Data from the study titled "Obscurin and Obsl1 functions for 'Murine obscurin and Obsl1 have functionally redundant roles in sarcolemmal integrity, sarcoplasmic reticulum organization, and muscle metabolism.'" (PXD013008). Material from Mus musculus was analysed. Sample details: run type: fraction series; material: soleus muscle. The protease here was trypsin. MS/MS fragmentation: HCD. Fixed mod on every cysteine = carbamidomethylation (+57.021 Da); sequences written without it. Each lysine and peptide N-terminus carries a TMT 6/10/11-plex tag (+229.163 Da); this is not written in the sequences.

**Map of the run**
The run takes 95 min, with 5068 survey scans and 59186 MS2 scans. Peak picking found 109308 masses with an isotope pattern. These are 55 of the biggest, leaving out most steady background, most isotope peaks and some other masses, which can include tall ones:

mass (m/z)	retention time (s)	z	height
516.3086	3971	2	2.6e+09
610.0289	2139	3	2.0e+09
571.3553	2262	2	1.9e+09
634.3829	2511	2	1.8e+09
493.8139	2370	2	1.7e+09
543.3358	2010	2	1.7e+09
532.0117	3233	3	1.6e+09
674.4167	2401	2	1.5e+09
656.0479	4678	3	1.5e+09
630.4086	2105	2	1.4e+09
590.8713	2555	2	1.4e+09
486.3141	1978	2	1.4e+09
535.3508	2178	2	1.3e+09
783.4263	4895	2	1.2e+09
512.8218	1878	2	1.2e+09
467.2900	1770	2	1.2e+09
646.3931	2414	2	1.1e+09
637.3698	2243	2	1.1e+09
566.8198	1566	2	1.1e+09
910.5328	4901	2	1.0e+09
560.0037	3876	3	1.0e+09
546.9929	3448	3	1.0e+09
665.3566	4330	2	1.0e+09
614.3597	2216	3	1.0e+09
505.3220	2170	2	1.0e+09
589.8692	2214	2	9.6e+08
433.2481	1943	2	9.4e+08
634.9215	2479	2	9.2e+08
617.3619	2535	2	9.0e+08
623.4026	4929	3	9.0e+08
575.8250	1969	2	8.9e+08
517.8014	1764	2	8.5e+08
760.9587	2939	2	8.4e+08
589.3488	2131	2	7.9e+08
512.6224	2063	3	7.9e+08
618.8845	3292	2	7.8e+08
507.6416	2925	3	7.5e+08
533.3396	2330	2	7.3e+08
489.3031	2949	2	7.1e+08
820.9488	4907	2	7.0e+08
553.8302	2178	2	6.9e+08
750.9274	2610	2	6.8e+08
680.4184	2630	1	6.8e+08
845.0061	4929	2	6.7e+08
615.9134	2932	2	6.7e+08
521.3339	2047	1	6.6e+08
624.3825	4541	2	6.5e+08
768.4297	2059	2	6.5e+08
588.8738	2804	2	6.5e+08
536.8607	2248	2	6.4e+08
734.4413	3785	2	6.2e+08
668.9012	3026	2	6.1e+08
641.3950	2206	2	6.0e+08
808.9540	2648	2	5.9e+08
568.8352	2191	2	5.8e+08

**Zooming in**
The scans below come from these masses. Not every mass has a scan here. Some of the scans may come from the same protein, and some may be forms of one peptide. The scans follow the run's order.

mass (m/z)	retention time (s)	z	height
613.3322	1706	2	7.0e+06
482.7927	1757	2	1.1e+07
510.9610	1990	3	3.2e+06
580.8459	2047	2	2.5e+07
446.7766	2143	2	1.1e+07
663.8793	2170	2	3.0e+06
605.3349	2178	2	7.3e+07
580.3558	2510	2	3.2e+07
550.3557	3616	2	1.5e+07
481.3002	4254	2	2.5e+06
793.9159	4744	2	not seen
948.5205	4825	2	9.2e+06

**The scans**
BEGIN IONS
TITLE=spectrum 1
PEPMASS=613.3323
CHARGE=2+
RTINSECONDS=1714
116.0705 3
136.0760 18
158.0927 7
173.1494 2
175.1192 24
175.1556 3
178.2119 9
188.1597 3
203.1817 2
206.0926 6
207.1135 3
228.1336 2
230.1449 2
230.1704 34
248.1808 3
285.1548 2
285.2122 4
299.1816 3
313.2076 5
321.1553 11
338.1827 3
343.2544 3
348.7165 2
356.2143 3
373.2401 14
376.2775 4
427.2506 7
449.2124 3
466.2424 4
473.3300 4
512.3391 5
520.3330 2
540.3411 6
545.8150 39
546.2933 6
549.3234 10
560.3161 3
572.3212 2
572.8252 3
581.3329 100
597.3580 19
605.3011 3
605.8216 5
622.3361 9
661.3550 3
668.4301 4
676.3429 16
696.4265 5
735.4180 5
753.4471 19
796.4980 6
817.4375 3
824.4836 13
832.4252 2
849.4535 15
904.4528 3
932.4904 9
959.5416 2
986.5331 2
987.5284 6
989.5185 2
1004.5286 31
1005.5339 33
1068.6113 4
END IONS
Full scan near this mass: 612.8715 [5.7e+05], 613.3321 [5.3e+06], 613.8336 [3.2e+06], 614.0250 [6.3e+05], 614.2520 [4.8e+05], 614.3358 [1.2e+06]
Explained peaks: prec-CH4SO++ = 581.3329 | cleaved tag = 230.1704 | y1+ = 175.1192 | b6-CH4SO+ = 753.4471 | b4-CH4SO+ = 597.3580 | immonium Y = 136.0760 | y8+ = 849.4535 | b7-CH4SO+ = 824.4836 | y2-NH3+ = 321.1553 | y6+ = 622.3361 | b2-CH4SO+ = 427.2506 | y1-NH3+ = 158.0927 | b5-CH4SO+ = 696.4265 | y7+ = 735.4180 | y4+ = 466.2424 | b4+ = 661.3550 | y2+ = 338.1827 | b6+ = 817.4375 | y4-NH3+ = 449.2124 | y6-NH3+ = 605.3011 | y8-NH3+ = 832.4252
Candidate: M[Oxidation]NLGVGAYR
Assignment confidence: almost certain

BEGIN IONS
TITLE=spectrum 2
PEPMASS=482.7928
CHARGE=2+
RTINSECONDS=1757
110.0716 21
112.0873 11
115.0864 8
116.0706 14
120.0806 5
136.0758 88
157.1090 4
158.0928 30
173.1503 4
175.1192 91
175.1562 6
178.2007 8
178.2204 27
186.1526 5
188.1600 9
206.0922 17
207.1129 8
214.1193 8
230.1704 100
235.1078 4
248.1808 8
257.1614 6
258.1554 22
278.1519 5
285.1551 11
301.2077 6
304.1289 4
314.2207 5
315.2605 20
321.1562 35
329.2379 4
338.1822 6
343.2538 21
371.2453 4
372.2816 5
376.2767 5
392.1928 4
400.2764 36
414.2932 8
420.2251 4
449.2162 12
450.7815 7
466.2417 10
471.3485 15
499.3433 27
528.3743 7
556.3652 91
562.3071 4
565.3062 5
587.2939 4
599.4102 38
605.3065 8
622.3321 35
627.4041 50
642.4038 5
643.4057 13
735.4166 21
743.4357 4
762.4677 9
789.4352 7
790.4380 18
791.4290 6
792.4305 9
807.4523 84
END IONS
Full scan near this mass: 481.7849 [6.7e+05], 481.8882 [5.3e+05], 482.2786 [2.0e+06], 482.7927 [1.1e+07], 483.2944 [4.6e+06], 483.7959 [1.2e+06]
Compared with scan 1, the neutral mass is about 261.08 Da lighter. The peaks in common include scan 1's y1+, y2+, y4+ and y6+. Moved by the same mass: that scan's b4+ to 400.2764 (b2+ here), b6+ to 556.3652 (b4+ here).
Explained peaks: cleaved tag = 230.1704 | y1+ = 175.1192 | b4+ = 556.3652 | immonium Y = 136.0758 | b5+ = 627.4041 | a5+ = 599.4102 | b2+ = 400.2764 | y2-NH3+ = 321.1562 | y6+ = 622.3321 | y1-NH3+ = 158.0928 | b3+ = 499.3433 | b1+ = 343.2538 | a1+ = 315.2605 | a3+ = 471.3485 | y4-NH3+ = 449.2162 | internal GVGA = 285.1551 | immonium R-NH3 = 112.0873 | y4+ = 466.2417 | internal GVG = 214.1193 | internal AY-CO = 207.1129 | y6-NH3+ = 605.3065 | a4+ = 528.3743 | y2+ = 338.1822 | a2+ = 372.2816 | y5+ = 565.3062 | y1-H2O+ = 157.1090 | internal AY = 235.1078 | y3-NH3+ = 392.1928
Candidate: LGVGAYR
Assignment confidence: almost certain

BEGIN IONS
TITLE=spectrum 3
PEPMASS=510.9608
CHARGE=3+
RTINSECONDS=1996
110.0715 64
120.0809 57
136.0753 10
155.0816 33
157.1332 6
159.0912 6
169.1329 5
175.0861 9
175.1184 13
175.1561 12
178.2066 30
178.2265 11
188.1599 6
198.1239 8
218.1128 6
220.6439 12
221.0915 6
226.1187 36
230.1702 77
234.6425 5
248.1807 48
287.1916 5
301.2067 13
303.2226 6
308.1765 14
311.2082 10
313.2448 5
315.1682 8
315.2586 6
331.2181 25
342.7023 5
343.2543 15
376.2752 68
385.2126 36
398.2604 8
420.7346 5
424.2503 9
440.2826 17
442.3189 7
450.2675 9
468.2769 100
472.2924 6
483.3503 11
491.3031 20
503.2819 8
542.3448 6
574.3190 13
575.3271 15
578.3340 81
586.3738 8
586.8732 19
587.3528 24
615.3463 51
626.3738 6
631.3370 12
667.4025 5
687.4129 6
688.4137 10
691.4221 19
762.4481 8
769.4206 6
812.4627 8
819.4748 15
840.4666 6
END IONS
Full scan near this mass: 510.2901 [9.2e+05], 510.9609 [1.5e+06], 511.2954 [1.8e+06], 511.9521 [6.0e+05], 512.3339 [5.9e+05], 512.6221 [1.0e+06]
Explained peaks: b2+ = 468.2769 | y3+ = 578.3340 | cleaved tag = 230.1702 | y1+ = 376.2752 | immonium H = 110.0715 | immonium F = 120.0809 | b3+ = 615.3463 | internal PGA = 226.1187 | b5++ = 385.2126 | internal PG = 155.0816 | b1+ = 331.2181 | a3+ = 587.3528 | y2+ = 491.3031 | y4+ = 691.4221 | a2+ = 440.2826 | y6+ = 819.4748 | b3++ = 308.1765 | b2-H2O+ = 450.2675 | a6+ = 812.4627 | y5+ = 762.4481 | b5+ = 769.4206 | a1+ = 303.2226 | b6+ = 840.4666 | b2++ = 234.6425 | b6++ = 420.7346
Candidate: THFPGAISDK
Assignment confidence: almost certain

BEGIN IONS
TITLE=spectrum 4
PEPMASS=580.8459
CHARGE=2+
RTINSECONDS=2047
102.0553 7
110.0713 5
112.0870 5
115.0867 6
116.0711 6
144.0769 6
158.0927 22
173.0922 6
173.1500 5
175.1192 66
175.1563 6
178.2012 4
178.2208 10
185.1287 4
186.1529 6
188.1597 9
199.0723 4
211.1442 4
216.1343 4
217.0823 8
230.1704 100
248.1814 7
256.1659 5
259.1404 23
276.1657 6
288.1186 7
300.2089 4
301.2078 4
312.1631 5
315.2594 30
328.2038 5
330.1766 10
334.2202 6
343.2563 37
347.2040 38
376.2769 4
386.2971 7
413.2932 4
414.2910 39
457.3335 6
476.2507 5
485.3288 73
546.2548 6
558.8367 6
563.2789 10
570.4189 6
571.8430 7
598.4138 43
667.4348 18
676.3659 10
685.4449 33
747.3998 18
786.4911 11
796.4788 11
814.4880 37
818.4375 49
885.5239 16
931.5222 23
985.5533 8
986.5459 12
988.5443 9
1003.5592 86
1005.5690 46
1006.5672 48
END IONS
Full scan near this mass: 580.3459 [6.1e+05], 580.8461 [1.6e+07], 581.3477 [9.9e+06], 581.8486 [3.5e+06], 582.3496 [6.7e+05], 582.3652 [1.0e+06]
Explained peaks: cleaved tag = 230.1704 | b3+ = 485.3288 | y1+ = 175.1192 | y8+ = 818.4375 | b4+ = 598.4138 | b2+ = 414.2910 | y3+ = 347.2040 | b6+ = 814.4880 | b1+ = 343.2563 | b5+ = 685.4449 | a1+ = 315.2594 | y2-NH3+ = 259.1404 | y1-NH3+ = 158.0927 | b5-H2O+ = 667.4348 | y7+ = 747.3998 | b7+ = 885.5239 | a6+ = 786.4911 | b6-H2O+ = 796.4788 | y3-NH3+ = 330.1766 | y5+ = 563.2789 | y6+ = 676.3659 | internal SE = 217.0823 | prec-H2O++ = 571.8430 | a2+ = 386.2971 | internal SEA = 288.1186 | immonium E = 102.0553 | a3+ = 457.3335 | a4+ = 570.4189 | internal AT = 173.0922 | y2+ = 276.1657 | y5-NH3+ = 546.2548 | internal AAI = 256.1659 | immonium R-NH3 = 112.0870 | y4+ = 476.2507 | internal SE-H2O = 199.0723 | internal AI = 185.1287
Candidate: LAAISEATR
Assignment confidence: almost certain

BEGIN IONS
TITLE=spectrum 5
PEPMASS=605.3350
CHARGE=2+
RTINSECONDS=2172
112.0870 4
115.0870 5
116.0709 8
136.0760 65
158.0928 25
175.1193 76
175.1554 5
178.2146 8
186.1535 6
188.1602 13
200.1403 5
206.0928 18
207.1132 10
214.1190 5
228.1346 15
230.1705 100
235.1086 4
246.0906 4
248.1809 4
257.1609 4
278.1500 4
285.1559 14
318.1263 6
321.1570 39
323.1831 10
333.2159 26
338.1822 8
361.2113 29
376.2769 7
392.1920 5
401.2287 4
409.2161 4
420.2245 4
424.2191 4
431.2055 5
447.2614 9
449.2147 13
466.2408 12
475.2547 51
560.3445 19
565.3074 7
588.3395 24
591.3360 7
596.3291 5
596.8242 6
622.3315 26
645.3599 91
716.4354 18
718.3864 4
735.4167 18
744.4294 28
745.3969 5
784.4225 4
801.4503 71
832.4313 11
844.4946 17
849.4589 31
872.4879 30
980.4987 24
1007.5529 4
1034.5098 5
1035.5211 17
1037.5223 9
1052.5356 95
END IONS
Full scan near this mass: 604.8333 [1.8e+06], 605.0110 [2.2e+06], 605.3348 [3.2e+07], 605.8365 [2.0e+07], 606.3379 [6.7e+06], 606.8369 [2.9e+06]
Against scan 1, this peptide measures about 15.99 Da lighter. The peaks in common include that scan's y1+, y2+, y4+, y6+, y7+ and y8+. Moved by the same mass: that scan's b4+ to 645.3599, b6+ to 801.4503.
Explained peaks: cleaved tag = 230.1705 | b4+ = 645.3599 | y1+ = 175.1193 | b6+ = 801.4503 | immonium Y = 136.0760 | b2+ = 475.2547 | y2-NH3+ = 321.1570 | y8+ = 849.4589 | b7+ = 872.4879 | b1+ = 361.2113 | b5+ = 744.4294 | y6+ = 622.3315 | a1+ = 333.2159 | y1-NH3+ = 158.0928 | b3+ = 588.3395 | a3+ = 560.3445 | y7+ = 735.4167 | a5+ = 716.4354 | a7+ = 844.4946 | internal NL = 228.1346 | internal NLG = 285.1559 | y4-NH3+ = 449.2147 | y4+ = 466.2408 | y8-NH3+ = 832.4313 | internal AY-CO = 207.1132 | a2+ = 447.2614 | y2+ = 338.1822 | y5+ = 565.3074 | prec-NH3++ = 596.8242 | internal NL-CO = 200.1403 | internal GVG = 214.1190 | y3-NH3+ = 392.1920 | prec-H2O++ = 596.3291 | b6-NH3+ = 784.4225 | y3+ = 409.2161 | internal AY = 235.1086 | immonium R-NH3 = 112.0870 | y7-NH3+ = 718.3864
Candidate: MNLGVGAYR
Assignment confidence: almost certain

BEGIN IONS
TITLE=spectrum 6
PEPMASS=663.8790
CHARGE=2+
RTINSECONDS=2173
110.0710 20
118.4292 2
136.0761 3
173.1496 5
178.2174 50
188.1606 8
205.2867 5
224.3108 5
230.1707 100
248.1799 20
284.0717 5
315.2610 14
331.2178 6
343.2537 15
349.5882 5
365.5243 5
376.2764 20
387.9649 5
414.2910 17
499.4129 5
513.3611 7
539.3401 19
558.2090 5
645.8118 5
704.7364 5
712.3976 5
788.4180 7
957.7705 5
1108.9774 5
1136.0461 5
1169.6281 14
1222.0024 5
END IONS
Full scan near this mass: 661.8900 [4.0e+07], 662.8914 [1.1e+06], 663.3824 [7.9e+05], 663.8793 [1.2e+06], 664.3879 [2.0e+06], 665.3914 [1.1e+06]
Explained peaks: cleaved tag = 230.1707 | y1+ = 376.2764 | y2+ = 539.3401 | b2+ = 414.2910 | b1+ = 343.2537 | a1+ = 315.2610 | b5+ = 788.4180 | b3+ = 513.3611 | immonium Y = 136.0761
Candidate: IAVCDYK
Assignment confidence: almost certain

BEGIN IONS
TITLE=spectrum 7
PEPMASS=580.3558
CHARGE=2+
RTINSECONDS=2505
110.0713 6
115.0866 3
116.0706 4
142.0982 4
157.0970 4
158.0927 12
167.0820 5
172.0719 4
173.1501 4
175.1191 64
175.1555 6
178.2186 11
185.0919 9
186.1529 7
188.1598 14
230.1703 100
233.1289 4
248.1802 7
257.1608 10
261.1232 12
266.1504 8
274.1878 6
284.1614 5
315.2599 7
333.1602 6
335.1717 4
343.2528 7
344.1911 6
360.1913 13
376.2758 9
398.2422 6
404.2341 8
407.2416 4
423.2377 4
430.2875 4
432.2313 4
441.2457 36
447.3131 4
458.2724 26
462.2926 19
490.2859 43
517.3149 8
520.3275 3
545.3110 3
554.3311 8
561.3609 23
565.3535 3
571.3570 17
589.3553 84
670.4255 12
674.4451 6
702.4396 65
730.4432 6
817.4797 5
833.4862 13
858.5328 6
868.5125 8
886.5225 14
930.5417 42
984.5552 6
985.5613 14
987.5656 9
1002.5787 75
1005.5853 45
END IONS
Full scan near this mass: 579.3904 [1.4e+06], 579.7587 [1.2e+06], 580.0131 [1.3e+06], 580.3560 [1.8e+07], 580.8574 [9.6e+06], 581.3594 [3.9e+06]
Explained peaks: cleaved tag = 230.1703 | b3+ = 589.3553 | b4+ = 702.4396 | y1+ = 175.1191 | b2+ = 490.2859 | y4-NH3+ = 441.2457 | y4+ = 458.2724 | a3+ = 561.3609 | a2+ = 462.2926 | y5+ = 571.3570 | b6+ = 886.5225 | y7+ = 833.4862 | y6+ = 670.4255 | y1-NH3+ = 158.0927 | y2-NH3+ = 257.1608 | internal PS = 185.0919 | b6-H2O+ = 868.5125 | internal PSV-H2O = 266.1504 | y5-NH3+ = 554.3311 | a6+ = 858.5328 | y2+ = 274.1878 | y3-NH3+ = 344.1911 | a4+ = 674.4451 | internal PS-H2O = 167.0820 | internal PSV = 284.1614 | internal PS-CO = 157.0970
Candidate: PYVLPSVR
Assignment confidence: almost certain

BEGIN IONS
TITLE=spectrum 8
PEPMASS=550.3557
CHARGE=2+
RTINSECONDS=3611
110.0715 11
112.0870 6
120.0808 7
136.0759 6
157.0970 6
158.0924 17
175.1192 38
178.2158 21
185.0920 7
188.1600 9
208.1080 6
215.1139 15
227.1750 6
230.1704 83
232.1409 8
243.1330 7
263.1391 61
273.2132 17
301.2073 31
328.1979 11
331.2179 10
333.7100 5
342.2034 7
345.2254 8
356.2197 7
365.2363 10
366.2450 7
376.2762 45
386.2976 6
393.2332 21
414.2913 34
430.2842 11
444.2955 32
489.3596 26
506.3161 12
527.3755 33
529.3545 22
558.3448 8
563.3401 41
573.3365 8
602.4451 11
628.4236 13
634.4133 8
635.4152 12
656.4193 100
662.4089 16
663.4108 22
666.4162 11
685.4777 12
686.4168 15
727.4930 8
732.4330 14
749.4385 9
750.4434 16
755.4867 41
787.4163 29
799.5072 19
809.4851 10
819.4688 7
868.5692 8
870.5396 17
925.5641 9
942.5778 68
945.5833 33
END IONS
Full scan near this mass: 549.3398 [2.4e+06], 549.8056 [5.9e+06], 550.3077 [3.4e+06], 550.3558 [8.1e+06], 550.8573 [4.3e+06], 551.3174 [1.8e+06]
Explained peaks: b4+ = 656.4193 | cleaved tag = 230.1704 | b5+ = 755.4867 | y1+ = 175.1192 | b2+ = 414.2913 | b3+ = 527.3755 | y4+ = 444.2955 | b1+ = 301.2073 | y7+ = 799.5072 | y1-NH3+ = 158.0924 | a1+ = 273.2132 | y6+ = 686.4168 | y2-NH3+ = 215.1139 | a4+ = 628.4236 | y3-NH3+ = 328.1979 | b6+ = 868.5692 | y2+ = 232.1409 | y3+ = 345.2254 | a5+ = 727.4930 | y5+ = 573.3365 | internal LLE = 356.2197 | internal LEV = 342.2034 | a2+ = 386.2976 | immonium R-NH3 = 112.0870
Candidate: ALLEVLGR
Assignment confidence: almost certain

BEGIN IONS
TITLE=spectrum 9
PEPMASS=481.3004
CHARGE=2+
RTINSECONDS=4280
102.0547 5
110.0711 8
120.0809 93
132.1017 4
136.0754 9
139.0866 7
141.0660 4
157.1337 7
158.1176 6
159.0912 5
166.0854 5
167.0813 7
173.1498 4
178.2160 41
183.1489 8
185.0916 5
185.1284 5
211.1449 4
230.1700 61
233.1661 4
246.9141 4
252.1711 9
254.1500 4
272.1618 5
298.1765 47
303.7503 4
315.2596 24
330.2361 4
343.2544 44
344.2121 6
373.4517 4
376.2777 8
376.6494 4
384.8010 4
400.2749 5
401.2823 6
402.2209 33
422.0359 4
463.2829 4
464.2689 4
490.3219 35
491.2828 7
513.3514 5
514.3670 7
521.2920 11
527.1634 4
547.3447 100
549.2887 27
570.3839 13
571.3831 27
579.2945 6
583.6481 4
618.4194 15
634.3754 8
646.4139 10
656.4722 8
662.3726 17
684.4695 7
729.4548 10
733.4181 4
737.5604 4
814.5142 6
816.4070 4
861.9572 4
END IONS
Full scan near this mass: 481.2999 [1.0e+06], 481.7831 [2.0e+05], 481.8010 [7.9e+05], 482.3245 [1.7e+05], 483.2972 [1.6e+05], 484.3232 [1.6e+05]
Explained peaks: nothing assigned
Candidate: no peptide assigned

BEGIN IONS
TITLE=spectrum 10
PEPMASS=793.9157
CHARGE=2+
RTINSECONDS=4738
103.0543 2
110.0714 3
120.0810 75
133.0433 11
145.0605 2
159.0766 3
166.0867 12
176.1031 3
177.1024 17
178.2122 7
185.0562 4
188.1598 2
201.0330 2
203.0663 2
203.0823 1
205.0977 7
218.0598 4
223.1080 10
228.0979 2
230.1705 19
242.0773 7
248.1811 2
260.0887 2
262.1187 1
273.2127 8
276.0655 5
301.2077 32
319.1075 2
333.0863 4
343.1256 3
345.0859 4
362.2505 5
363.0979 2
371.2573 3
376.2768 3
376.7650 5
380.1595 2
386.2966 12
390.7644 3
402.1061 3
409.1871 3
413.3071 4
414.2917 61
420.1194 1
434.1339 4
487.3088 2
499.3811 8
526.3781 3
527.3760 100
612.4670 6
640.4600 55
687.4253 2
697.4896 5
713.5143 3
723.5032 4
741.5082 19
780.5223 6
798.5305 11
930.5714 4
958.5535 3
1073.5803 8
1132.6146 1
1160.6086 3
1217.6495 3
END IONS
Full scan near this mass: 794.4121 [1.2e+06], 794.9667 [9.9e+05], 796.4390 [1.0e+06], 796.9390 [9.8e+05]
Explained peaks: b3+ = 527.3760 | immonium F = 120.0810 | b2+ = 414.2917 | b4+ = 640.4600 | b1+ = 301.2077 | cleaved tag = 230.1705 | b5+ = 741.5082 | y1+ = 166.0867 | a2+ = 386.2966 | b6+ = 798.5305 | immonium C(cam) = 133.0433 | y2+ = 223.1080 | a3+ = 499.3811 | a1+ = 273.2127 | b8+ = 1073.5803 | y2-H2O+ = 205.0977 | internal DSG-H2O = 242.0773 | a4+ = 612.4670 | b6-H2O+ = 780.5223 | internal CD = 276.0655 | internal DS-H2O = 185.0562 | internal GC = 218.0598 | internal TGCD = 434.1339 | a7+ = 930.5714 | internal CDS-H2O = 345.0859 | b5-H2O+ = 723.5032 | internal GCD = 333.0863 | internal TG = 159.0766 | b10+ = 1217.6495 | b7+ = 958.5535 | y4-H2O+ = 409.1871 | a5+ = 713.5143 | internal TGC = 319.1075 | internal CDS = 363.0979 | internal DSG = 260.0887 | internal DS = 203.0663 | internal SG = 145.0605 | internal GFG = 262.1187 | internal GCDS = 420.1194
Candidate: AILITGCDSGFGF
Assignment confidence: highly likely

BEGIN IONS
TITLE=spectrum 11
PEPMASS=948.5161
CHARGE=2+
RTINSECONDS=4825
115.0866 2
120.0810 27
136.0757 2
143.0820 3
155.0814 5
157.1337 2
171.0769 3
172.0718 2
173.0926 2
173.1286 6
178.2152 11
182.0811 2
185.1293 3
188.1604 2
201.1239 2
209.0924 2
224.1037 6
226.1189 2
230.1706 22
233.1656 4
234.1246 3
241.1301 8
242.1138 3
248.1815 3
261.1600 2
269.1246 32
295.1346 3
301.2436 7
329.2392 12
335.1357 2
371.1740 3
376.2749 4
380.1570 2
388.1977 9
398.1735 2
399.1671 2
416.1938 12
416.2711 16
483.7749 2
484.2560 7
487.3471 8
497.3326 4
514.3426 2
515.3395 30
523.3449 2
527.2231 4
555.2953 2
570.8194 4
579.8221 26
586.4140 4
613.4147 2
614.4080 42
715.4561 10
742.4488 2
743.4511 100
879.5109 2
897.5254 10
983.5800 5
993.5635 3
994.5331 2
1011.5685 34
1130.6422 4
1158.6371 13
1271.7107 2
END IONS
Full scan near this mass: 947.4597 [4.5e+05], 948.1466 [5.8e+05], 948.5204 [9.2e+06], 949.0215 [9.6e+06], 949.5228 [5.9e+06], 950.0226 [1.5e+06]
Explained peaks: b5+ = 743.4511 | b4+ = 614.4080 | b8+ = 1011.5685 | internal PGN = 269.1246 | b3+ = 515.3395 | immonium F = 120.0810 | cleaved tag = 230.1706 | b2+ = 416.2711 | b9+ = 1158.6371 | internal PGNF = 416.1938 | b1+ = 329.2392 | b7+ = 897.5254 | a5+ = 715.4561 | a3+ = 487.3471 | a1+ = 301.2436 | internal SL-CO = 173.1286 | internal PG = 155.0814 | a8+ = 983.5800 | a9+ = 1130.6422 | a4+ = 586.4140 | internal FI-CO = 233.1656 | b3-H2O+ = 497.3326 | internal AA = 143.0820 | internal IA = 185.1293 | b8-H2O+ = 993.5635 | y1+ = 182.0811 | internal AA-CO = 115.0866 | internal FI = 261.1600 | internal SL = 201.1239 | b8-NH3+ = 994.5331 | internal GN = 172.0718 | b7-H2O+ = 879.5109 | internal IA-CO = 157.1337 | b10+ = 1271.7107 | internal AT = 173.0926 | immonium Y = 136.0757
Candidate: VSVVEPGNFIAATSLY
Assignment confidence: almost certain

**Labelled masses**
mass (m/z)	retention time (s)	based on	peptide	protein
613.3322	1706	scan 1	M[Oxidation]NLGVGAYR	Got2
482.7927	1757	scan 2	LGVGAYR	Got2 (or a close relative)
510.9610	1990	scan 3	THFPGAISDK	Bdh1
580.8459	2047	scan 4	LAAISEATR	Plec
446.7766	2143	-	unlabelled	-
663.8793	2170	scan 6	IAVCDYK	Plec
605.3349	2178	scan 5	MNLGVGAYR	Got2
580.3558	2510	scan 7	PYVLPSVR	Got2
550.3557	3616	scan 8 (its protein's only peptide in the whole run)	ALLEVLGR	Hagh (rests on one peptide)
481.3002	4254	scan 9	unlabelled	-
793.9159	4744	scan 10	AILITGCDSGFGF	Bdh1
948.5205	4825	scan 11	VSVVEPGNFIAATSLY	Bdh1

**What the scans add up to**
- Scans 1, 2, 5 and 7: 3 peptides of Aspartate aminotransferase, mitochondrial (Got2, P05202). These scans cover residues 60-68 and 74-81 of its 430 residues. 1 of the peptides could also come from a close relative.
- Scans 3, 10 and 11: 3 peptides of D-beta-hydroxybutyrate dehydrogenase, mitochondrial (Bdh1, Q80XN0). These scans cover residues 57-69, 233-248 and 330-339 of its 343 residues.
- Scans 4 and 6: 2 peptides of Plectin (Plec, Q9QXS1). These scans cover residues 955-961 and 1984-1992 of its 4691 residues.